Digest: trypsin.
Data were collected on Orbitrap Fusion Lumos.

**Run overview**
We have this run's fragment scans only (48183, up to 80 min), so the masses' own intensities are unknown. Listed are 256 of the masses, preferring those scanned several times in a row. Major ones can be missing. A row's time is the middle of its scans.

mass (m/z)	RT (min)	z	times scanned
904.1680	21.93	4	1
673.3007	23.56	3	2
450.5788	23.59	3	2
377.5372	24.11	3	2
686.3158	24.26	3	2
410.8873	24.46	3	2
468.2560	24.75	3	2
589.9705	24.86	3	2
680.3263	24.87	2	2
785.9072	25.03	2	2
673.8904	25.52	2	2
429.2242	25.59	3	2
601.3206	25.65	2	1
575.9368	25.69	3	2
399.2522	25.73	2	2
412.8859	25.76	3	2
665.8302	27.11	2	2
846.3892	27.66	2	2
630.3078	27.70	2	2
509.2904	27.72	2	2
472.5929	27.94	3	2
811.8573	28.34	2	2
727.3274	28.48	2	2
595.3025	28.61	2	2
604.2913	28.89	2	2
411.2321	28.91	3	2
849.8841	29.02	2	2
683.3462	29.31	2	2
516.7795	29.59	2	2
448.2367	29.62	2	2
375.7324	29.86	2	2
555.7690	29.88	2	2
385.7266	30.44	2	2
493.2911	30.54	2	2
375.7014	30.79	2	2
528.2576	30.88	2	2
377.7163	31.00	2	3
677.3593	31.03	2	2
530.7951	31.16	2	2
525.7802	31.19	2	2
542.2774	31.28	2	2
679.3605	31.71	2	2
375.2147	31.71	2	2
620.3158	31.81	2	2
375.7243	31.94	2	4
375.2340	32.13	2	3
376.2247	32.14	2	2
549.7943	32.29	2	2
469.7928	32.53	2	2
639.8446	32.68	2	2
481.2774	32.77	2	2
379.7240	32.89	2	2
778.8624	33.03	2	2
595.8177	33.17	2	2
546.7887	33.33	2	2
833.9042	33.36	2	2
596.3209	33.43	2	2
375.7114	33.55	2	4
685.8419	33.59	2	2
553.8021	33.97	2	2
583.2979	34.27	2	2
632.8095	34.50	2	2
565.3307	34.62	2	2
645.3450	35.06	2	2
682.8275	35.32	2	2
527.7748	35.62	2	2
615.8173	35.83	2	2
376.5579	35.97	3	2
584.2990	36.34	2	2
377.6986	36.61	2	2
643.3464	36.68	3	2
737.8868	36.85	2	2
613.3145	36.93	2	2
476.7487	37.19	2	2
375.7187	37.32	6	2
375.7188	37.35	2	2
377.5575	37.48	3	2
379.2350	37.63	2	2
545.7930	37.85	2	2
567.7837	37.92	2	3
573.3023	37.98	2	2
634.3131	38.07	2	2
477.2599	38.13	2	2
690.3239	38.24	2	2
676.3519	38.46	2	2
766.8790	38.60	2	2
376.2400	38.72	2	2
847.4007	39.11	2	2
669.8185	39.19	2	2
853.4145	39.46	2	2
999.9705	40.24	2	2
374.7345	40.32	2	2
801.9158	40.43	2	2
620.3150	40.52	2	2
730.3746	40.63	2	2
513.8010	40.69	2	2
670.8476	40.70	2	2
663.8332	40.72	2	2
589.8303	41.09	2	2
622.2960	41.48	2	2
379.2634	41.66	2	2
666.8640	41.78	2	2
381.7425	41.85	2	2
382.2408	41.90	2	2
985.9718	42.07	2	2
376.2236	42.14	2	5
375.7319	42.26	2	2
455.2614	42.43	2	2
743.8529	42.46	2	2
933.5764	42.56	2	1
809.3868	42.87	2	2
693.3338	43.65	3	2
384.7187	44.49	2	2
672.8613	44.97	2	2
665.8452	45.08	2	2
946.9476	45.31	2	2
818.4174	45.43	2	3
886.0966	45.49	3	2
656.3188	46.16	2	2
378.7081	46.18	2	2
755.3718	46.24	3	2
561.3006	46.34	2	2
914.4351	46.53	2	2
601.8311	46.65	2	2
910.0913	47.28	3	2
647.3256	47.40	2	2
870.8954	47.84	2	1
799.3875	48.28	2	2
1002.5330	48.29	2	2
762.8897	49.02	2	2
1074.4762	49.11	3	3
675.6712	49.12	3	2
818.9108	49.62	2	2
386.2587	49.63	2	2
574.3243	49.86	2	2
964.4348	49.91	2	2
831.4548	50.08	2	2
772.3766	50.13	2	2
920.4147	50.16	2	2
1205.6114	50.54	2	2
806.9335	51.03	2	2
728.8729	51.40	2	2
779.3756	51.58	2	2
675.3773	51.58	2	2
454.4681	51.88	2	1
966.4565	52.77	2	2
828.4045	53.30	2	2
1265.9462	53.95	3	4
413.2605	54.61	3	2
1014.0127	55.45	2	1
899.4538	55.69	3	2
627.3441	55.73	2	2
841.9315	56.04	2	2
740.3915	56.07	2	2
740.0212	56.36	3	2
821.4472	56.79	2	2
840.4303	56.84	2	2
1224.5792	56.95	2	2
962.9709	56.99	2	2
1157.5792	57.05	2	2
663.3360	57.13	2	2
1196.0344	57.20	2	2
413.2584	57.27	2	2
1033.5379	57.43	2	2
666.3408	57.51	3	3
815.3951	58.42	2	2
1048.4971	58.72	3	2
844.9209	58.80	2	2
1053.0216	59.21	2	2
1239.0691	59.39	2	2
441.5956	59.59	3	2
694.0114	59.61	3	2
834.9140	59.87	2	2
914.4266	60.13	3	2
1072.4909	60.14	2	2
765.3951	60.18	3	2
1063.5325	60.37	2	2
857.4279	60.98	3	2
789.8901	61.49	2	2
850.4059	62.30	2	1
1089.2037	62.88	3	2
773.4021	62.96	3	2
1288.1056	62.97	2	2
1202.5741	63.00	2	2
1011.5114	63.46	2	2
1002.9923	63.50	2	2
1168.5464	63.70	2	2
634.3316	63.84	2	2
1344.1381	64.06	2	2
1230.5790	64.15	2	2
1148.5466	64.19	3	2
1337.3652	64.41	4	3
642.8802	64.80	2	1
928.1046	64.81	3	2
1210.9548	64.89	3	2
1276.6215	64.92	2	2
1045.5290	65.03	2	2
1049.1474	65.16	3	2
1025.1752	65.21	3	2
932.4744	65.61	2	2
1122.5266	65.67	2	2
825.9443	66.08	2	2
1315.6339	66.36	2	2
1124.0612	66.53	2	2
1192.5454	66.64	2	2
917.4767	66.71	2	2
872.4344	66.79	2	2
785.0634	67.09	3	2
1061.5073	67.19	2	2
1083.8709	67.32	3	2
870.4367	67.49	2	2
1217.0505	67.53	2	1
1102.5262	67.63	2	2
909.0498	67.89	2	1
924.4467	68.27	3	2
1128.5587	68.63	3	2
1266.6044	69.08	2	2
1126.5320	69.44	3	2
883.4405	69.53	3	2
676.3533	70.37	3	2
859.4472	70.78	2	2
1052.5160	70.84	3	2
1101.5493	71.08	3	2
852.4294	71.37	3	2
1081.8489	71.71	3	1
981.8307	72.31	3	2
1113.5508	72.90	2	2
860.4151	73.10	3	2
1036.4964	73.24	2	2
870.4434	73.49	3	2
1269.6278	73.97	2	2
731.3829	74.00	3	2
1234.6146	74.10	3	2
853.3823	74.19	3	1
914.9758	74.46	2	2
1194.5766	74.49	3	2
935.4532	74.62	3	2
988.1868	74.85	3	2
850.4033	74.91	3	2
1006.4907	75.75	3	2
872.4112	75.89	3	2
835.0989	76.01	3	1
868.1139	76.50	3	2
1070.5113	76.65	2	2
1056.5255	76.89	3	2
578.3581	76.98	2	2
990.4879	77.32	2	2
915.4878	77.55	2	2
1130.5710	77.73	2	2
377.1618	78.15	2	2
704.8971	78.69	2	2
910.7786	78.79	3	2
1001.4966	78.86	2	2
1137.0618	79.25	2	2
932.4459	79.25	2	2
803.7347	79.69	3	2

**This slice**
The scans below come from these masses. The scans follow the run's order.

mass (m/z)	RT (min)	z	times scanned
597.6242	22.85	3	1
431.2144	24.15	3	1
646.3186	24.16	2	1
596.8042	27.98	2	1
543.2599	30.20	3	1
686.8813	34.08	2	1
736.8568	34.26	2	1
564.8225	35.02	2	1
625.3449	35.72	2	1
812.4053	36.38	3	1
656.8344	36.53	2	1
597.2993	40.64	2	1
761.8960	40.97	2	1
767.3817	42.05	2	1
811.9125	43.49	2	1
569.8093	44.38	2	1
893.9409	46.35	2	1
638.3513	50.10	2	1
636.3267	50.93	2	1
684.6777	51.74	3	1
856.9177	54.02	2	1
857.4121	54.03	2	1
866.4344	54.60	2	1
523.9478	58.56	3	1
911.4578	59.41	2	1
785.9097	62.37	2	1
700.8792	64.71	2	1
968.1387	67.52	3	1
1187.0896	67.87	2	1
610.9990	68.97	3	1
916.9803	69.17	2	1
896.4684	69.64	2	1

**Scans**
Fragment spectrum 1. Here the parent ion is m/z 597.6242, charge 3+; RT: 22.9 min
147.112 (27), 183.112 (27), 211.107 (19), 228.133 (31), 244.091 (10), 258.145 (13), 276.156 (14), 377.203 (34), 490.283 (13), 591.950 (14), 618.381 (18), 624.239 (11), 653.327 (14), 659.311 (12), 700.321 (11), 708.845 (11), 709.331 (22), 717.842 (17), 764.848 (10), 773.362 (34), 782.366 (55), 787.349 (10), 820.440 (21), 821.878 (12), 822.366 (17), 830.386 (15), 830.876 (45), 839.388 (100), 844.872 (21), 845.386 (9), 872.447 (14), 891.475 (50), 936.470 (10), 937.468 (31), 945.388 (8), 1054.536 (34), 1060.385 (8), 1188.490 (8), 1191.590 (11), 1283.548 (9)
Labelled peaks: no assignments
Candidate sequences: no confident match

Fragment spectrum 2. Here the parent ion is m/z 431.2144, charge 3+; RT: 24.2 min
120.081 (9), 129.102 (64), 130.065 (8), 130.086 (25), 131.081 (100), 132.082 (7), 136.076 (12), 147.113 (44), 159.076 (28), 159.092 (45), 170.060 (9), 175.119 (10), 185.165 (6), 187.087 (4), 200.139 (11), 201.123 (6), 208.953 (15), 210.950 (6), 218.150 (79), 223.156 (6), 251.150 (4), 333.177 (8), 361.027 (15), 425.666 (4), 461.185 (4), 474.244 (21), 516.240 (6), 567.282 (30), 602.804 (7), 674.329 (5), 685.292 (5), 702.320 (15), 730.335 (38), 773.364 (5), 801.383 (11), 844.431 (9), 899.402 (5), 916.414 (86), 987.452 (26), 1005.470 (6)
Labelled peaks: 147.113: y_1 | 218.150: y_2 | 333.177: y_3 | 474.244: y_8(2+) | 567.282: y_9(2+) | 602.804: y_10(2+) | 159.076: b_2 | 129.102: y_1-H2O | 130.086: y_1-NH3 | 200.139: y_2-H2O | 201.123: y_2-NH3 | 131.081: a_2 | 516.240: int(TREE) | 159.092: W immonium
Candidate sequences:
  SAWTREEVDAK (confidence 99%)

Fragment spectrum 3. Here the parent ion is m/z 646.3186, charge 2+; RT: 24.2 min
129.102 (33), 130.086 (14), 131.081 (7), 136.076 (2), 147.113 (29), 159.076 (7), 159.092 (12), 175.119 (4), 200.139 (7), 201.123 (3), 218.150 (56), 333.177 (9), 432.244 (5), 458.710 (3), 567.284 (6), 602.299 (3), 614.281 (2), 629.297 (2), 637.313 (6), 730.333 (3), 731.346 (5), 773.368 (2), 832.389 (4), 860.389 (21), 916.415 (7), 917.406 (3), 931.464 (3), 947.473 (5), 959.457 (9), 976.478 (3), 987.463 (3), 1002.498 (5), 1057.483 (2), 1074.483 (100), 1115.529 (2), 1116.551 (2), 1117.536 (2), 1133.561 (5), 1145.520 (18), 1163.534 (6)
The same neutral mass as scan 2, in a different charge state and at about the same time. Shared peaks include that scan's b_2, y_1, y_2, y_3 and y_9(2+).
Labelled peaks: 147.113: y_1 | 218.150: y_2 | 333.177: y_3 | 432.244: y_4 | 947.473: y_8 | 1133.561: y_9 | 567.284: y_9(2+) | 159.076: b_2 | 602.299: b_5 | 731.346: b_6 | 860.389: b_7 | 959.457: b_8 | 1074.483: b_9 | 1145.520: b_10 | 129.102: y_1-H2O | 130.086: y_1-NH3 | 200.139: y_2-H2O | 201.123: y_2-NH3 | 131.081: a_2 | 832.389: a_7 | 931.464: a_8 | 637.313: precursor-H2O(2+) | 159.092: W immonium
Candidate sequences:
  SAWTREEVDAK (confidence 99%)

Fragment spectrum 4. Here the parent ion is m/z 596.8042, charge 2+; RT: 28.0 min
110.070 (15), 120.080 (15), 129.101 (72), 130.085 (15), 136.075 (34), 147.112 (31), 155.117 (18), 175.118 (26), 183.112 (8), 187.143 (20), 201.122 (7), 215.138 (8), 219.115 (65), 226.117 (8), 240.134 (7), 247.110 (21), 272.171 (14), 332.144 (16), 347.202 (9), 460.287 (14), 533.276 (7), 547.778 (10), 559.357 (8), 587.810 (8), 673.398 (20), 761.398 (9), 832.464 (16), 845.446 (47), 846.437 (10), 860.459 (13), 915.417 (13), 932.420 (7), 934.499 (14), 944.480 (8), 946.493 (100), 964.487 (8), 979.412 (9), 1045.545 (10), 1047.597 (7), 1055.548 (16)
Labelled peaks: 175.118: y_1 | 347.202: y_3 | 460.287: y_4 | 559.357: y_5 | 673.398: y_6 | 845.446: y_8 | 946.493: y_9 | 247.110: b_2 | 183.112: b_2-CH4SO | 219.115: a_2 | 187.143: int(LT-CO) | 201.122: int(VT) | 215.138: int(LT)
Candidate sequences:
  M(+15.99)VTGDNVLTAR (confidence 99%)

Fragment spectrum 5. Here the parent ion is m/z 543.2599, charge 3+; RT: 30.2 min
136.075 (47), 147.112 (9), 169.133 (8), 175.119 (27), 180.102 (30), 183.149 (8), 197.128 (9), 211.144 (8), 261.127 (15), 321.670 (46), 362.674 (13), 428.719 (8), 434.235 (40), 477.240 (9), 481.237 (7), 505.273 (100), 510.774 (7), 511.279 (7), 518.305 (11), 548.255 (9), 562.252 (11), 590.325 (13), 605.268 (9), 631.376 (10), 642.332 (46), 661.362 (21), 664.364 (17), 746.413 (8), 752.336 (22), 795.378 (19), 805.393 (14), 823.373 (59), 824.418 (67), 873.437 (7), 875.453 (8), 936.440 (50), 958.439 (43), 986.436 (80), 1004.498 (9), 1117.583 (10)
Labelled peaks: 175.119: y_1 | 434.235: y_4 | 505.273: y_5 | 642.332: y_6 | 321.670: y_6(2+) | 805.393: y_7 | 481.237: y_12(3+) | 605.268: b_5 | 752.336: b_6 | 823.373: b_7 | 986.436: b_8 | 562.252: b_9(2+) | 795.378: a_7 | 958.439: a_8 | 136.075: Y immonium
Candidate sequences:
  ADRN(+0.98)FFAYHASTAR (confidence 95%)

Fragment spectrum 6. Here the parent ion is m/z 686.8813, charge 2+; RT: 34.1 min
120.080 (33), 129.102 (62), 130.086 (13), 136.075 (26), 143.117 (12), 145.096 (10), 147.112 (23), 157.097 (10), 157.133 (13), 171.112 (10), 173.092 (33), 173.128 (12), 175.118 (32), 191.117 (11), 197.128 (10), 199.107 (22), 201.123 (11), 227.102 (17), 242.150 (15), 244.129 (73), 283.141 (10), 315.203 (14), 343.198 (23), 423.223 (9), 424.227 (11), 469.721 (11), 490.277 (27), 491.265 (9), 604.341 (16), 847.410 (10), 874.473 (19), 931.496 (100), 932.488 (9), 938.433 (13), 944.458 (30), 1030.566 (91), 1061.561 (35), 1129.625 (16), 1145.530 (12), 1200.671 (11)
Labelled peaks: 175.118: y_1 | 491.265: y_4 | 604.341: y_5 | 874.473: y_8 | 931.496: y_9 | 1030.566: y_10 | 1129.625: y_11 | 1200.671: y_12 | 173.092: b_2 | 244.129: b_3 | 343.198: b_4 | 145.096: a_2 | 315.203: a_4 | 129.102: int(VG-CO) | 143.117: int(AV-CO) | 157.097: int(VG) | 171.112: int(AV) | 242.150: int(AAV)
Candidate sequences:
  TAAVVGGNVLTSQR (confidence 99%)

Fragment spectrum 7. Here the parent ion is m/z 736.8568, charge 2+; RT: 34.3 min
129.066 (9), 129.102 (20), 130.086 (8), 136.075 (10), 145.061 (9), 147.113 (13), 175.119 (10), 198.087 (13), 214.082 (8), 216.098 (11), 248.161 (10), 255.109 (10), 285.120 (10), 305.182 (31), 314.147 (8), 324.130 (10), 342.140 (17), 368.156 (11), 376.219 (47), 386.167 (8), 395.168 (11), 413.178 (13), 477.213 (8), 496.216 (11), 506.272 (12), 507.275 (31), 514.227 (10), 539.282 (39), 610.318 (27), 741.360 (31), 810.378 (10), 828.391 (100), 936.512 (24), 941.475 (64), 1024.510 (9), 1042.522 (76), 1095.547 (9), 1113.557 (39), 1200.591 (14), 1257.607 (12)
Labelled peaks: 147.113: y_1 | 305.182: y_3 | 376.219: y_4 | 741.360: y_7 | 828.391: y_8 | 941.475: y_9 | 1042.522: y_10 | 1113.557: y_11 | 1200.591: y_12 | 1257.607: y_13 | 129.066: b_2 | 216.098: b_3 | 129.102: y_1-H2O | 130.086: y_1-NH3 | 810.378: y_8-H2O | 1024.510: y_10-H2O | 1095.547: y_11-H2O | 198.087: b_3-H2O | 255.109: b_4-H2O | 342.140: b_5-H2O | 413.178: b_6-H2O | 514.227: b_7-H2O | 145.061: int(GS)
Candidate sequences:
  AGSGSATLSM(+15.99)AFAASK (confidence 99%)

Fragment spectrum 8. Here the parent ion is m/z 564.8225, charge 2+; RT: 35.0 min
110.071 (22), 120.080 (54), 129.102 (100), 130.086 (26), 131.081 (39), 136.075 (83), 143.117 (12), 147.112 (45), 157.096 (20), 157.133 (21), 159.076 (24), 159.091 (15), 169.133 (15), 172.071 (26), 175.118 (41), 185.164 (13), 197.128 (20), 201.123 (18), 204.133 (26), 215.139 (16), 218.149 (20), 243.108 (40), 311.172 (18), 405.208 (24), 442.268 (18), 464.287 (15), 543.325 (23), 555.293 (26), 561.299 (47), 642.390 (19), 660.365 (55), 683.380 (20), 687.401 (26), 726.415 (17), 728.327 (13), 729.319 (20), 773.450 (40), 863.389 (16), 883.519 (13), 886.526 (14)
Labelled peaks: 147.112: y_1 | 204.133: y_2 | 405.208: y_5 | 561.299: y_7 | 660.365: y_8 | 773.450: y_9 | 886.526: y_10 | 172.071: b_2 | 243.108: b_3 | 129.102: y_1-H2O | 130.086: y_1-NH3
Candidate sequences:
  GNALLVGVGGSGK (confidence 99%)

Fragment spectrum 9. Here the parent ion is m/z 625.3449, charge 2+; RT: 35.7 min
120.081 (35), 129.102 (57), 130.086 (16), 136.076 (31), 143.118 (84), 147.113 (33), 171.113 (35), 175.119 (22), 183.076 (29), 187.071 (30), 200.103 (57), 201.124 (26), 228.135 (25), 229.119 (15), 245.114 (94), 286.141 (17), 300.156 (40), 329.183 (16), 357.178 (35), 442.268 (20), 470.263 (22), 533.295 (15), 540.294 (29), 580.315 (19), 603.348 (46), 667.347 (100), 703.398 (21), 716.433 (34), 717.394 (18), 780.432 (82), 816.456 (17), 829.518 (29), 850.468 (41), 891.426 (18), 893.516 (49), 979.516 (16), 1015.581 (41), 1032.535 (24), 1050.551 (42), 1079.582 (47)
Labelled peaks: 147.113: y_1 | 580.315: y_5 | 667.347: y_6 | 780.432: y_7 | 893.516: y_8 | 1079.582: y_10 | 540.294: y_10(2+) | 171.113: b_2 | 228.135: b_3 | 357.178: b_4 | 470.263: b_5 | 129.102: y_1-H2O | 130.086: y_1-NH3 | 603.348: y_6-CH4SO | 716.433: y_7-CH4SO | 829.518: y_8-CH4SO | 1015.581: y_10-CH4SO | 143.118: a_2 | 329.183: a_4 | 442.268: a_5 | 187.071: int(GE) | 201.124: int(IS) | 300.156: int(IGE)
Candidate sequences:
  GIGELISSAM(+15.99)KK (confidence 99%)

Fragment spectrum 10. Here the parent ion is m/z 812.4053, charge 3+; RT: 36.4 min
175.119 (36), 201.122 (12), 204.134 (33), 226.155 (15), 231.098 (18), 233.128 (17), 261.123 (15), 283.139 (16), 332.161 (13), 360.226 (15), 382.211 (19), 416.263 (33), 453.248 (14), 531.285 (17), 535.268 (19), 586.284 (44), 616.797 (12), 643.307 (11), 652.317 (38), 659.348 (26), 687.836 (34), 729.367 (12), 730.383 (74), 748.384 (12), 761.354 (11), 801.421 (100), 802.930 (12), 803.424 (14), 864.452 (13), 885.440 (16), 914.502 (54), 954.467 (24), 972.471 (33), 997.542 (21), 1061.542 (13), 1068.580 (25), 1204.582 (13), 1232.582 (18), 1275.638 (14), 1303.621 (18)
Labelled peaks: 175.119: y_1 | 416.263: y_4 | 531.285: y_5 | 659.348: y_6 | 730.383: y_7 | 801.421: y_8 | 914.502: y_9 | 1061.542: y_10 | 885.440: b_8 | 972.471: b_9 | 535.268: b_10(2+) | 1232.582: b_11 | 616.797: b_11(2+) | 1303.621: b_12 | 652.317: b_12(2+) | 687.836: b_13(2+) | 761.354: b_14(2+) | 997.542: y_10-CH4SO | 1068.580: y_11-CH4SO | 954.467: b_9-H2O | 643.307: b_12-H2O(2+) | 1275.638: a_12 | 233.128: int(PY-CO) | 261.123: int(PY) | 332.161: int(PYA)
Candidate sequences:
  VKADRDEASPYAAM(+15.99)LAAQDVAAR (confidence 99%)

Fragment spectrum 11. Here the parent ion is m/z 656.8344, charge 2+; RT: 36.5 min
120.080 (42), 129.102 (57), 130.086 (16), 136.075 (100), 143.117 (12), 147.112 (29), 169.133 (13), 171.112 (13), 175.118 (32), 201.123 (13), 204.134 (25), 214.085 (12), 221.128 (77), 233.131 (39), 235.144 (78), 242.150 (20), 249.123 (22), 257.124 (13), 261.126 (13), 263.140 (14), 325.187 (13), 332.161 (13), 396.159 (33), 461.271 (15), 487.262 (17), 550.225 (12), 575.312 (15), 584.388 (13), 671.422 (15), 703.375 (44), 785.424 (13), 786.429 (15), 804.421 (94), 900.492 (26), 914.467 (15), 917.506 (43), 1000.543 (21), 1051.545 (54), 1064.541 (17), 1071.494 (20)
Labelled peaks: 147.112: y_1 | 204.134: y_2 | 461.271: y_5 | 575.312: y_6 | 703.375: y_8 | 804.421: y_9 | 917.506: y_10 | 1064.541: y_11 | 249.123: b_2 | 396.159: b_3 | 129.102: y_1-H2O | 130.086: y_1-NH3 | 1000.543: y_11-CH4SO | 332.161: b_3-CH4SO | 221.128: a_2 | 143.117: int(GI-CO) | 171.112: int(GI) | 233.131: int(M(+15.99)I-CO) | 261.126: int(M(+15.99)I) | 120.080: F immonium
Candidate sequences:
  TFM(+15.99)ITGANSGIGK (confidence 99%)

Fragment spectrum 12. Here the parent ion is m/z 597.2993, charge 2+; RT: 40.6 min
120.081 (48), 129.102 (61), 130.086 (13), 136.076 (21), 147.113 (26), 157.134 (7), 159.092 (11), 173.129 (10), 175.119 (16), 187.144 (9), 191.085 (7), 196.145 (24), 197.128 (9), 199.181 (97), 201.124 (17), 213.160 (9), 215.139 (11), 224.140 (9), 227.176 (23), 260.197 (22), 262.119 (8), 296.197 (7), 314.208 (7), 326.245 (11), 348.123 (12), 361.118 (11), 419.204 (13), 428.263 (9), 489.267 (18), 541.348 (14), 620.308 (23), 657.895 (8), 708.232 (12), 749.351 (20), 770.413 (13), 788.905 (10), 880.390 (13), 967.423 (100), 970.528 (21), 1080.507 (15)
Labelled peaks: 147.113: y_1 | 260.197: y_2 | 489.267: y_5 | 620.308: y_6 | 749.351: y_7 | 880.390: y_8 | 967.423: y_9 | 1080.507: y_10 | 227.176: b_2 | 314.208: b_3 | 129.102: y_1-H2O | 130.086: y_1-NH3 | 296.197: b_3-H2O | 199.181: a_2 | 173.129: int(IS-CO) | 201.124: int(IS) | 348.123: int(SME) | 361.118: int(MGGD)
Candidate sequences:
  IISMEMGGDIK (confidence 99%)

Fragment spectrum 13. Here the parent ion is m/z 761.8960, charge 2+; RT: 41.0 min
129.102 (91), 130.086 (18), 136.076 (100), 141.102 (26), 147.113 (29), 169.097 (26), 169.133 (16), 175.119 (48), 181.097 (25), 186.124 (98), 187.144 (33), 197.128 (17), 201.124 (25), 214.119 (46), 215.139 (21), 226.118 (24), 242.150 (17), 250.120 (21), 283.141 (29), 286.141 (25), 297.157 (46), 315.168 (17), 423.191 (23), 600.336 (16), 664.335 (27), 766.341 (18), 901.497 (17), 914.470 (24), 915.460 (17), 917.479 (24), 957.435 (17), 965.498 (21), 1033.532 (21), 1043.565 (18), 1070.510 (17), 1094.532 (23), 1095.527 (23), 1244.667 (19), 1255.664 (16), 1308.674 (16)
Labelled peaks: 147.113: y_1 | 423.191: y_3 | 664.335: y_5 | 965.498: y_8 | 1094.532: y_9 | 1308.674: y_11 | 214.119: b_2 | 315.168: b_3 | 129.102: y_1-H2O | 130.086: y_1-NH3 | 600.336: y_5-CH4SO | 901.497: y_8-CH4SO | 1244.667: y_11-CH4SO | 297.157: b_3-H2O | 186.124: a_2 | 1095.527: y_9+i
Candidate sequences:
  NVTLETTVLQM(+15.99)EK picked at isotope +1 (confidence 99%)

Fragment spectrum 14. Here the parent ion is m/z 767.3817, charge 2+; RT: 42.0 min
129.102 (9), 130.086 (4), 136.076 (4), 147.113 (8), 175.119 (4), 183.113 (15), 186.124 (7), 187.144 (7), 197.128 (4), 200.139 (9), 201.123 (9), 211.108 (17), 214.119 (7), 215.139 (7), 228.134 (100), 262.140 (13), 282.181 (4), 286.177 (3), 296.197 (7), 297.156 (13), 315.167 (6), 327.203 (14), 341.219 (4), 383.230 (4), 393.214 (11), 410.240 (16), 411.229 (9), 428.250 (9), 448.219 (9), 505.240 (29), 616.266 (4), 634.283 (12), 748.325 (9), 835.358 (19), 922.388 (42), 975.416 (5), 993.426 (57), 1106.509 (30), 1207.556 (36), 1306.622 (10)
Labelled peaks: 147.113: y_1 | 262.140: y_2 | 448.219: y_3 | 505.240: y_4 | 634.283: y_5 | 228.134: b_2 | 327.203: b_3 | 428.250: b_4 | 129.102: y_1-H2O | 130.086: y_1-NH3 | 211.108: b_2-NH3 | 410.240: b_4-H2O | 200.139: a_2 | 183.113: int(VT-H2O) | 186.124: int(NV-CO) | 187.144: int(TL-CO) | 197.128: int(TL-H2O) | 201.123: int(VT) | 214.119: int(NV) | 215.139: int(TL) | 286.177: int(TLA) | 297.156: int(NVT-H2O) | 315.167: int(NVT)
Candidate sequences:
  LNVTLATDAEGWDK picked at isotope +1 (confidence 99%)

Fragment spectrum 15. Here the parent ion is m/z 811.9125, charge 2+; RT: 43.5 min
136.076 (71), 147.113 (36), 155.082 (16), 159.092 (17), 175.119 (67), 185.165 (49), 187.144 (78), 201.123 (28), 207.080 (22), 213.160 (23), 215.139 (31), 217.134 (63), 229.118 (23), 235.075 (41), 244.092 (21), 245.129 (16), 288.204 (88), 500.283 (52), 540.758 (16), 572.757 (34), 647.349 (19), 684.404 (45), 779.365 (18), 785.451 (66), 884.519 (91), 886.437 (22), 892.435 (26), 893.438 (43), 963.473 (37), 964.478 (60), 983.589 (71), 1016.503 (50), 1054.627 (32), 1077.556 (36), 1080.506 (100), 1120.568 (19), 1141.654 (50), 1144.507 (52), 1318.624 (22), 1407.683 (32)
Labelled peaks: 175.119: y_1 | 288.204: y_2 | 684.404: y_6 | 785.451: y_7 | 884.519: y_8 | 983.589: y_9 | 1054.627: y_10 | 1141.654: y_11 | 136.076: Y immonium
Candidate sequences:
  YGGGM(+15.99)SAVVTPIADIR (confidence 99%)

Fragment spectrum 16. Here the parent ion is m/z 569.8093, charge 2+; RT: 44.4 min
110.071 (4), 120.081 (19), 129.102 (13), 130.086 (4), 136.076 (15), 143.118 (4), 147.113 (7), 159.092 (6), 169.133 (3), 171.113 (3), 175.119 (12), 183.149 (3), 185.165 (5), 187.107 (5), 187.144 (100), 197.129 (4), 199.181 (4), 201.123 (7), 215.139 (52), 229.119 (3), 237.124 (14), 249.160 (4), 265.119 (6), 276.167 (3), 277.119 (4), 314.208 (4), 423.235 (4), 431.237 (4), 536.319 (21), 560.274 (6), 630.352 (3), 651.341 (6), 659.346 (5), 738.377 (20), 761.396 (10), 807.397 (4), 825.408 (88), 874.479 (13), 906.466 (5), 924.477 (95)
Labelled peaks: 175.119: y_1 | 276.167: y_2 | 423.235: y_3 | 536.319: y_4 | 651.341: y_5 | 738.377: y_6 | 825.408: y_7 | 924.477: y_8 | 215.139: b_2 | 314.208: b_3 | 807.397: y_7-H2O | 906.466: y_8-H2O | 197.129: b_2-H2O | 187.144: a_2 | 187.107: int(VS) | 201.123: int(DL-CO) | 229.119: int(DL) | 120.081: F immonium
Candidate sequences:
  TLVSSDLFTR (confidence 99%)

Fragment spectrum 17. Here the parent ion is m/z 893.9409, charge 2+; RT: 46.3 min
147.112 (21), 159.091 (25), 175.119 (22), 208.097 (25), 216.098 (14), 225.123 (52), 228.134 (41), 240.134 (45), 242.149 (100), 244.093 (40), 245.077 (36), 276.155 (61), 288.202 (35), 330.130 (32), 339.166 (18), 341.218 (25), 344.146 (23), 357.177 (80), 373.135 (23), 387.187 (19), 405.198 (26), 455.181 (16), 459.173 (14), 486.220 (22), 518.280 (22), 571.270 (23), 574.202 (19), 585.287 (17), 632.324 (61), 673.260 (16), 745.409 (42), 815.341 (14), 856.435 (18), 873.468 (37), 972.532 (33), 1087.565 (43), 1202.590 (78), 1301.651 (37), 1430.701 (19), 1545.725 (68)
Labelled peaks: 276.155: y_2 | 405.198: y_3 | 518.280: y_4 | 632.324: y_5 | 745.409: y_6 | 873.468: y_7 | 972.532: y_8 | 1087.565: y_9 | 1202.590: y_10 | 1301.651: y_11 | 1430.701: y_12 | 1545.725: y_13 | 242.149: b_2 | 357.177: b_3 | 486.220: b_4 | 585.287: b_5 | 815.341: b_7 | 387.187: y_3-H2O | 856.435: y_7-NH3 | 225.123: b_2-NH3 | 339.166: b_3-H2O | 216.098: int(QD-CO) | 228.134: int(VQ) | 244.093: int(QD) | 245.077: int(DE) | 330.130: int(VDD) | 341.218: int(VQL) | 344.146: int(DEV) | 373.135: int(QDE) | 459.173: int(DEVD)
Candidate sequences:
  LQDEVDDVQLNLEKE (confidence 99%)

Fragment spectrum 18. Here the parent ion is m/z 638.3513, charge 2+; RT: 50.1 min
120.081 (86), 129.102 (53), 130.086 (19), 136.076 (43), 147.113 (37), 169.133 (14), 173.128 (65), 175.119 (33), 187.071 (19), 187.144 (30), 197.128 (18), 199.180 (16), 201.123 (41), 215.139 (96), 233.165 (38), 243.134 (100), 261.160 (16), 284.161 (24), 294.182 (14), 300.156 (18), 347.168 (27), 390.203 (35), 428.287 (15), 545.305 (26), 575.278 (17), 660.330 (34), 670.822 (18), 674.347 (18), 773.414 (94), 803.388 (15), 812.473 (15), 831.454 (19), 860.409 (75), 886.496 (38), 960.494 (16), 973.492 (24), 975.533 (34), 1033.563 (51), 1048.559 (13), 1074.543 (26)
Labelled peaks: 147.113: y_1 | 545.305: y_5 | 674.347: y_6 | 886.496: y_8 | 1033.563: y_9 | 243.134: b_2 | 390.203: b_3 | 129.102: y_1-H2O | 130.086: y_1-NH3 | 215.139: a_2 | 120.081: F immonium
Candidate sequences:
  LEFVLQ(+0.98)NGNLK (confidence 75%)
  LEFVLQN(+0.98)GNLK (confidence 15%)
The peaks do not settle the modification site.

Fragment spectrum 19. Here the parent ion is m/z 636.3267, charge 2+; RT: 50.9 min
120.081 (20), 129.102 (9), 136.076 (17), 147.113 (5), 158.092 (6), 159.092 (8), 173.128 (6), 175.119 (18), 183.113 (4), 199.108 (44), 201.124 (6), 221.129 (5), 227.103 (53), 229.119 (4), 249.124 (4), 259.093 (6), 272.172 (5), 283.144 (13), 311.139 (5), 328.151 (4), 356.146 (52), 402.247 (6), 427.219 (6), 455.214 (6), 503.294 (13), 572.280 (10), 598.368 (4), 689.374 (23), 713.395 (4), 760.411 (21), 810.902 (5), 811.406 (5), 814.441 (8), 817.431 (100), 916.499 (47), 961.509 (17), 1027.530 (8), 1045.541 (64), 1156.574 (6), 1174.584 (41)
Labelled peaks: 175.119: y_1 | 402.247: y_4 | 503.294: y_5 | 689.374: y_6 | 760.411: y_7 | 817.431: y_8 | 916.499: y_9 | 1045.541: y_10 | 1174.584: y_11 | 227.103: b_2 | 356.146: b_3 | 455.214: b_4 | 158.092: y_1-NH3 | 1027.530: y_10-H2O | 1156.574: y_11-H2O | 199.108: a_2 | 328.151: a_3 | 427.219: a_4 | 201.124: int(EV-CO) | 229.119: int(EV) | 259.093: int(EE) | 159.092: W immonium
Candidate sequences:
  PEEVGAWTAGVR (confidence 99%)

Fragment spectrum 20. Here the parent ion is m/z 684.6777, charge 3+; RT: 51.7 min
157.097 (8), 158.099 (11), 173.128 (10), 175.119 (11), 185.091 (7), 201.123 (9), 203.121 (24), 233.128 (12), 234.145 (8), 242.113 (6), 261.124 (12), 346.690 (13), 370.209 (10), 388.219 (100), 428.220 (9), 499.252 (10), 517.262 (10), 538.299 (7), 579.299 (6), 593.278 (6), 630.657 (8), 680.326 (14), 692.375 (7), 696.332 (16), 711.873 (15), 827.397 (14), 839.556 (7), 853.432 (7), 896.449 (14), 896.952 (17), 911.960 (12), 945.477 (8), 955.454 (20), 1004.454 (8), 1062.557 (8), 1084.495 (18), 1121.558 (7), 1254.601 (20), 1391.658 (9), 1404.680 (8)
Labelled peaks: 234.145: y_2 | 388.219: y_4 | 517.262: y_5 | 680.326: y_6 | 827.397: y_7 | 955.454: y_9 | 1084.495: y_10 | 1254.601: y_12 | 1391.658: y_13 | 696.332: y_13(2+) | 896.449: y_17(2+) | 261.124: b_2 | 428.220: b_8(2+) | 370.209: y_4-H2O | 499.252: y_5-H2O | 233.128: a_2 | 157.097: int(PS-CO) | 173.128: int(SL-CO) | 185.091: int(PS) | 201.123: int(SL) | 242.113: int(PGS) | 896.952: y_17(2+)+i
Candidate sequences:
  YPSLSIHGIEGAFYEPGSK (confidence 99%)

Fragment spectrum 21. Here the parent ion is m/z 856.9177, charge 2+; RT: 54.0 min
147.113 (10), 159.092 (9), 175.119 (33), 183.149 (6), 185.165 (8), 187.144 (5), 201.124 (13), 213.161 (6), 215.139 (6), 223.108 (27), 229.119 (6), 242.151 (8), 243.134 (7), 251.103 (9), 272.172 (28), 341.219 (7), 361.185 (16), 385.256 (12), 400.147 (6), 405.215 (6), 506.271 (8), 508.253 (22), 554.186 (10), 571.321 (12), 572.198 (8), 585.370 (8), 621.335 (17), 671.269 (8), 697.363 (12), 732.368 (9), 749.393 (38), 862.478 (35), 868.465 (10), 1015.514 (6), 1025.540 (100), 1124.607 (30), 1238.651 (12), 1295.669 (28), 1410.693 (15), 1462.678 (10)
Labelled peaks: 175.119: y_1 | 361.185: y_3 | 508.253: y_4 | 621.335: y_5 | 749.393: y_6 | 862.478: y_7 | 1025.540: y_8 | 1124.607: y_9 | 1238.651: y_10 | 1295.669: y_11 | 1410.693: y_12 | 732.368: y_6-NH3 | 400.147: b_5-H2O | 572.198: b_7-NH3 | 671.269: b_8-NH3 | 242.151: int(IQ) | 405.215: int(YIQ)
Candidate sequences:
  GSGTDGNVYIQLFGER (confidence 99%)

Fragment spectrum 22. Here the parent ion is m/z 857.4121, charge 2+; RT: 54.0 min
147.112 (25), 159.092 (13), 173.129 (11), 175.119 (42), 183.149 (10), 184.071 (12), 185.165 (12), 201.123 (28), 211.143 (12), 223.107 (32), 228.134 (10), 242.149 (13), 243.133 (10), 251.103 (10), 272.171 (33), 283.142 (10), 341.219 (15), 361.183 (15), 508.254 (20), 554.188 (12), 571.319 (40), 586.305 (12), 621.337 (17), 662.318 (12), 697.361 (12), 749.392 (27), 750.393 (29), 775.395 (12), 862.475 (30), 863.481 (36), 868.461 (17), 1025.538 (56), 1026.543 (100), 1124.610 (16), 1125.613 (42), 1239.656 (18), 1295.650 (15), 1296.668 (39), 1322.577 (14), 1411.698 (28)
Compared with scan 21, the neutral mass is about 0.99 Da heavier. Recurring here: scan 21's y_1, y_3, y_4, y_5, y_6, y_7, y_8 and y_9. Moved by the same mass: scan 21's y_10 to 1239.656, y_11 to 1296.668, y_12 to 1411.698.
Labelled peaks: 175.119: y_1 | 361.183: y_3 | 508.254: y_4 | 621.337: y_5 | 749.392: y_6 | 862.475: y_7 | 1025.538: y_8 | 1124.610: y_9 | 1239.656: y_10 | 1296.668: y_11 | 1411.698: y_12 | 184.071: b_3-H2O
Candidate sequences:
  GSGTDGN(+0.98)VYIQLFGER (confidence 98%)

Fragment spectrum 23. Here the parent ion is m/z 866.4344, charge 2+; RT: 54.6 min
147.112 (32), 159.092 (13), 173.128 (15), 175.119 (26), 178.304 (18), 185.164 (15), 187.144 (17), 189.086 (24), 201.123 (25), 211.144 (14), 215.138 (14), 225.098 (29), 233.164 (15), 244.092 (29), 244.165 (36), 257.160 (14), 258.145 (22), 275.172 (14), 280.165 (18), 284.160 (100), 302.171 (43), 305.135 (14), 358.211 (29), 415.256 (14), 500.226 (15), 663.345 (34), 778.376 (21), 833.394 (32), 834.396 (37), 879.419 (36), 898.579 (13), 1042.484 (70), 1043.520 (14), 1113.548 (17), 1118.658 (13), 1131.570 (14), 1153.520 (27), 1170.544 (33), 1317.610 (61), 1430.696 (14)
Labelled peaks: no assignments
Candidate sequences: unidentified

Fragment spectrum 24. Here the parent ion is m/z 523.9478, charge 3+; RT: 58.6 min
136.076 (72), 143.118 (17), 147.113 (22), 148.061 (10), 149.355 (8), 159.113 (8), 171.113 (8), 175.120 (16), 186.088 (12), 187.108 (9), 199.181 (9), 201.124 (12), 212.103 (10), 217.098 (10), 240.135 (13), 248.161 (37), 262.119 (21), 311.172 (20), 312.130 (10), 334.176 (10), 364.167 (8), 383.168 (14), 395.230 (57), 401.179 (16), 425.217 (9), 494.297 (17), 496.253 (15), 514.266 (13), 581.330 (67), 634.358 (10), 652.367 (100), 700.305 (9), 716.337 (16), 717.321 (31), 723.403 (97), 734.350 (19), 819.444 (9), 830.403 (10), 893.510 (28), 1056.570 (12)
Labelled peaks: 147.113: y_1 | 248.161: y_2 | 395.230: y_3 | 494.297: y_4 | 581.330: y_5 | 652.367: y_6 | 723.403: y_7 | 893.510: y_9 | 1056.570: y_10 | 186.088: b_2 | 401.179: b_4 | 514.266: b_5 | 734.350: b_7 | 634.358: y_6-H2O | 383.168: b_4-H2O | 496.253: b_5-H2O | 716.337: b_7-H2O | 717.321: b_7-NH3 | 830.403: b_8-NH3 | 143.118: int(GL-CO) | 159.113: int(SV-CO) | 171.113: int(GL) | 187.108: int(SV) | 334.176: int(IYG) | 136.076: Y immonium
Candidate sequences:
  ANNTIYGLAASVFTK (confidence 99%)

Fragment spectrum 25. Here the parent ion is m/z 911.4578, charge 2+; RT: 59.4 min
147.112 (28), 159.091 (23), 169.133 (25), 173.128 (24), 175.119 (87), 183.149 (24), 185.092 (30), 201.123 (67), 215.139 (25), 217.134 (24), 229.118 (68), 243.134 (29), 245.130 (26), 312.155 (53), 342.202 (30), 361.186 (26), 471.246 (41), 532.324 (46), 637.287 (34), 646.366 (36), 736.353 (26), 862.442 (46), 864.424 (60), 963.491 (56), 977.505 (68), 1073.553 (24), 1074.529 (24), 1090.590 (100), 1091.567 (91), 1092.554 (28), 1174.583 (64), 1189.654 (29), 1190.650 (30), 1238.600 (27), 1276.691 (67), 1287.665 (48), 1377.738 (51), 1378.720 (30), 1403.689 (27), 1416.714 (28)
Labelled peaks: 175.119: y_1 | 361.186: y_3 | 637.287: y_5 | 736.353: y_6 | 864.424: y_7 | 977.505: y_8 | 1090.590: y_9 | 1189.654: y_10 | 1276.691: y_11 | 1377.738: y_12 | 1073.553: y_9-NH3 | 1190.650: y_10+i
Candidate sequences:
  SDNQTSVLIQVFEGER (confidence 99%)

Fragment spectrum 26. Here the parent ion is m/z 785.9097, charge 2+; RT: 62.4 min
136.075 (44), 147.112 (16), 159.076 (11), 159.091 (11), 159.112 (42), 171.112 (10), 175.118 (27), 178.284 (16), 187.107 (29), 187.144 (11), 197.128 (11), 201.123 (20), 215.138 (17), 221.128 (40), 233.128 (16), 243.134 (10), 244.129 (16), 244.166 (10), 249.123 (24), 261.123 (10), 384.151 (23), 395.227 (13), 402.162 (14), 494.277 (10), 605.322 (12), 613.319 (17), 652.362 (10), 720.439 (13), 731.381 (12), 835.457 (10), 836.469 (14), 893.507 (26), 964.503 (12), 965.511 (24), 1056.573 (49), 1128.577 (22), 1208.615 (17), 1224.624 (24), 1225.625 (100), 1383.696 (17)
Against scan 24, the neutral mass is about 0.98 Da heavier. The peaks in common include that scan's y_1, y_3, y_6, y_9 and y_10. Shifted by that mass: that scan's b_4 to 402.162.
Labelled peaks: 147.112: y_1 | 395.227: y_3 | 652.362: y_6 | 893.507: y_9 | 1056.573: y_10 | 402.162: b_4 | 384.151: b_4-H2O | 159.076: a_2 | 136.075: Y immonium
Candidate sequences:
  AN(+0.98)NTIYGLAASVFTK (confidence 60%)
  ANN(+0.98)TIYGLAASVFTK (confidence 30%)
The peaks do not settle the modification site.

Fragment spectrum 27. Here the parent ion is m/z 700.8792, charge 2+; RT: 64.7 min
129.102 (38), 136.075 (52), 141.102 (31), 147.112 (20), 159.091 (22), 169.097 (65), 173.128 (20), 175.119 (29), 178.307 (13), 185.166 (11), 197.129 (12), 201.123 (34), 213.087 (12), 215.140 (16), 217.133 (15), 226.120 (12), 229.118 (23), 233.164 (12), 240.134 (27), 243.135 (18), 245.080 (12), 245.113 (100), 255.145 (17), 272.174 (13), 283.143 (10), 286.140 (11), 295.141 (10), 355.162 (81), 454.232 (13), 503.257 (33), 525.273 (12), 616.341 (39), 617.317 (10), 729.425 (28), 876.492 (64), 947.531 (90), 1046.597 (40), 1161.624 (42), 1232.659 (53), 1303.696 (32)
Labelled peaks: 175.119: y_1 | 272.174: y_2 | 503.257: y_5 | 616.341: y_6 | 729.425: y_7 | 876.492: y_8 | 947.531: y_9 | 1046.597: y_10 | 1161.624: y_11 | 1232.659: y_12 | 1303.696: y_13 | 169.097: b_2 | 240.134: b_3 | 355.162: b_4 | 454.232: b_5 | 255.145: y_2-NH3 | 141.102: a_2 | 286.140: int(ADV)
Candidate sequences:
  PAADVAFLLGSSPR (confidence 99%)

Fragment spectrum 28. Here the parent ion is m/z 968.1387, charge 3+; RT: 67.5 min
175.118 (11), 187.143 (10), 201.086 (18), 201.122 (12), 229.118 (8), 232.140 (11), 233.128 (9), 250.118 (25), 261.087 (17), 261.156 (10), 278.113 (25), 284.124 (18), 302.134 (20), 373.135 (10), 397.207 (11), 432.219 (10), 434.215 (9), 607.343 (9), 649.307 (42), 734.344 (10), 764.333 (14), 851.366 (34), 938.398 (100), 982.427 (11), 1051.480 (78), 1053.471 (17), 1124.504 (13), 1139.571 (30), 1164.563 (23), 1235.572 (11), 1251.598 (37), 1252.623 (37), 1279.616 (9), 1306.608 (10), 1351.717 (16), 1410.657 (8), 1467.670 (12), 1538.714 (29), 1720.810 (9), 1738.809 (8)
Labelled peaks: 175.118: y_1 | 232.140: y_2 | 434.215: y_4 | 649.307: y_6 | 764.333: y_7 | 851.366: y_8 | 938.398: y_9 | 1051.480: y_10 | 1164.563: y_11 | 1251.598: y_12 | 201.086: b_2 | 302.134: b_3 | 1279.616: b_12 | 1410.657: b_13 | 1467.670: b_14 | 734.344: b_14(2+) | 1538.714: b_15 | 284.124: b_3-H2O | 397.207: b_4-H2O | 1720.810: b_17-H2O | 201.122: int(IS) | 229.118: int(DI)
Candidate sequences:
  AETIAAEDILHDMGAISIISSDSQAMGR (confidence 99%)

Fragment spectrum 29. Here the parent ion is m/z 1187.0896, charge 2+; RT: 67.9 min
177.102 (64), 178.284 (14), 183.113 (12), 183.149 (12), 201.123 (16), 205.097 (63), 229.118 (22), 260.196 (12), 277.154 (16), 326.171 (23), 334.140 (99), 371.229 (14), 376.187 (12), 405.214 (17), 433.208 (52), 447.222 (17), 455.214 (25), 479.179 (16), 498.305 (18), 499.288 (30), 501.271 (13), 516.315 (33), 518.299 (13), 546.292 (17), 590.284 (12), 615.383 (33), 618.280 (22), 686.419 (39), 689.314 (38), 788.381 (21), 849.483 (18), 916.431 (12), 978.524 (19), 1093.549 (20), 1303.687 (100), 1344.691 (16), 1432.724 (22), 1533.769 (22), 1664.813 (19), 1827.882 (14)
Labelled peaks: 260.196: y_2 | 516.315: y_4 | 615.383: y_5 | 686.419: y_6 | 849.483: y_7 | 978.524: y_8 | 1093.549: y_9 | 1303.687: y_11 | 1432.724: y_12 | 1533.769: y_13 | 1664.813: y_14 | 1827.882: y_15 | 205.097: b_2 | 334.140: b_3 | 433.208: b_4 | 546.292: b_5 | 371.229: y_3-NH3 | 498.305: y_4-H2O | 499.288: y_4-NH3 | 177.102: a_2 | 405.214: a_4 | 518.299: a_5 | 201.123: int(EV-CO) | 229.118: int(EV) | 277.154: int(LY) | 326.171: int(PID) | 376.187: int(FEV) | 455.214: int(EPID) | 479.179: int(DEYA) | 618.280: int(PIDEY) | 689.314: int(PIDEYA)
Candidate sequences:
  GFEVLYMTEPIDEYAVQQLK (confidence 99%)

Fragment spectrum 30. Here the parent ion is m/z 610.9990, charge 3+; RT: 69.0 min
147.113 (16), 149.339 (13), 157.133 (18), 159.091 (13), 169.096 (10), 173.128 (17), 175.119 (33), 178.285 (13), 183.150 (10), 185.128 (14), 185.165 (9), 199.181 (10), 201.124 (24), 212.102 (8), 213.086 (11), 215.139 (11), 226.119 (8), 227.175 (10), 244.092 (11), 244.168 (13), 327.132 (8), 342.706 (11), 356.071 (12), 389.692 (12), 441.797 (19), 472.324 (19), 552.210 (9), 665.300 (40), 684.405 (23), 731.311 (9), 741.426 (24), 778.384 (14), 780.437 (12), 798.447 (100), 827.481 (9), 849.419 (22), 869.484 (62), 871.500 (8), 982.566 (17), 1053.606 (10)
Labelled peaks: 175.119: y_1 | 472.324: y_4 | 684.405: y_6 | 342.706: y_6(2+) | 741.426: y_7 | 798.447: y_8 | 869.484: y_9 | 982.566: y_10 | 1053.606: y_11 | 552.210: b_5 | 665.300: b_6 | 778.384: b_7 | 849.419: b_8 | 780.437: y_8-H2O | 157.133: int(LA-CO) | 185.128: int(LA) | 199.181: int(LL-CO) | 212.102: int(GGP) | 213.086: int(PD) | 227.175: int(LL) | 327.132: int(GGPD)
Candidate sequences:
  M(+15.99)ADAFLLAIAGGPDLLAR (confidence 99%)

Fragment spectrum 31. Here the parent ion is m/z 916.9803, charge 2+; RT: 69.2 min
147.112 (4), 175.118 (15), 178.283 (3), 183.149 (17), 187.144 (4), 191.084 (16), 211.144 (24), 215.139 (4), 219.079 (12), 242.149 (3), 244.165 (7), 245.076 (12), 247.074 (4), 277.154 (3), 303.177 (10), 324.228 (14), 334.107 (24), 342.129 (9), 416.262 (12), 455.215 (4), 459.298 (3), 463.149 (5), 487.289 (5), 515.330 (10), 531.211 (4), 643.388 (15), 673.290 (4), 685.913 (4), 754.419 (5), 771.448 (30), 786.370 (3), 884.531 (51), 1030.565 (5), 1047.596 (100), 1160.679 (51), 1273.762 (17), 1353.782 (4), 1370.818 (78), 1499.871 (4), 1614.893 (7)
Labelled peaks: 175.118: y_1 | 303.177: y_2 | 416.262: y_3 | 515.330: y_4 | 643.388: y_5 | 771.448: y_6 | 884.531: y_7 | 1047.596: y_8 | 1160.679: y_9 | 1273.762: y_10 | 1370.818: y_11 | 685.913: y_11(2+) | 1499.871: y_12 | 1614.893: y_13 | 219.079: b_2 | 334.107: b_3 | 463.149: b_4 | 673.290: b_6 | 786.370: b_7 | 754.419: y_6-NH3 | 1030.565: y_8-NH3 | 1353.782: y_11-NH3 | 191.084: a_2 | 183.149: int(PL-CO) | 211.144: int(PL) | 242.149: int(LQ) | 245.076: int(DE) | 247.074: int(MD) | 277.154: int(LY) | 324.228: int(PLL) | 342.129: int(DEP) | 455.215: int(DEPL) | 487.289: int(PLLY)
Candidate sequences:
  SMDEPLLYLQQVLQR (confidence 99%)

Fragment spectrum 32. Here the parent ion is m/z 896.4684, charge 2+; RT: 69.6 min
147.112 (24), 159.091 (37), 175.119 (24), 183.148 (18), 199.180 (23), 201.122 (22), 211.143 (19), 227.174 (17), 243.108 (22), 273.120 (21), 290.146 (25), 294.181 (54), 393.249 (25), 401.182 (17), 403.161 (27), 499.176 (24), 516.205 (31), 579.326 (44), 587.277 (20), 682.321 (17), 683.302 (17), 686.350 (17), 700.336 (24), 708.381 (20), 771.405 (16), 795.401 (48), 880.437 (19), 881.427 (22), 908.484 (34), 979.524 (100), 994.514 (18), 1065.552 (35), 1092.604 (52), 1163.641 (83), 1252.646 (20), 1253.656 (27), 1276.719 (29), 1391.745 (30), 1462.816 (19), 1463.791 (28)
Labelled peaks: no assignments
Candidate sequences: unidentified

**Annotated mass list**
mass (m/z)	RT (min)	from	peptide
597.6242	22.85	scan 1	unknown
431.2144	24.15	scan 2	SAWTREEVDAK
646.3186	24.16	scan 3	SAWTREEVDAK
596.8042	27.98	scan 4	M(+15.99)VTGDNVLTAR
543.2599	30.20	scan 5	ADRN(+0.98)FFAYHASTAR
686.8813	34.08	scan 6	TAAVVGGNVLTSQR
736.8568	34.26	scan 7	AGSGSATLSM(+15.99)AFAASK
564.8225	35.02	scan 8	GNALLVGVGGSGK
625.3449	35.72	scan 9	GIGELISSAM(+15.99)KK
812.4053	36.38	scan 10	VKADRDEASPYAAM(+15.99)LAAQDVAAR
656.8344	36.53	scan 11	TFM(+15.99)ITGANSGIGK
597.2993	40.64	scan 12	IISMEMGGDIK
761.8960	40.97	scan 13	NVTLETTVLQM(+15.99)EK picked at isotope +1
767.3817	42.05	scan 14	LNVTLATDAEGWDK picked at isotope +1
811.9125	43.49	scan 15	YGGGM(+15.99)SAVVTPIADIR
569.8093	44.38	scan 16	TLVSSDLFTR
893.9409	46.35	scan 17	LQDEVDDVQLNLEKE
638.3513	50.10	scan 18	LEFVLQ(+0.98)NGNLK (site uncertain)
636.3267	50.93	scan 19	PEEVGAWTAGVR
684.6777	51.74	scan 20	YPSLSIHGIEGAFYEPGSK
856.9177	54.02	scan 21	GSGTDGNVYIQLFGER
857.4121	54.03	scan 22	GSGTDGN(+0.98)VYIQLFGER
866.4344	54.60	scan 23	unknown
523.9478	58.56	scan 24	ANNTIYGLAASVFTK
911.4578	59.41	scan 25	SDNQTSVLIQVFEGER
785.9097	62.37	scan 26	AN(+0.98)NTIYGLAASVFTK (site uncertain)
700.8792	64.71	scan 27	PAADVAFLLGSSPR
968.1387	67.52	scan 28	AETIAAEDILHDMGAISIISSDSQAMGR
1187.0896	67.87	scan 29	GFEVLYMTEPIDEYAVQQLK
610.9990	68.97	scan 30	M(+15.99)ADAFLLAIAGGPDLLAR
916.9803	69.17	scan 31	SMDEPLLYLQQVLQR
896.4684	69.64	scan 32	unknown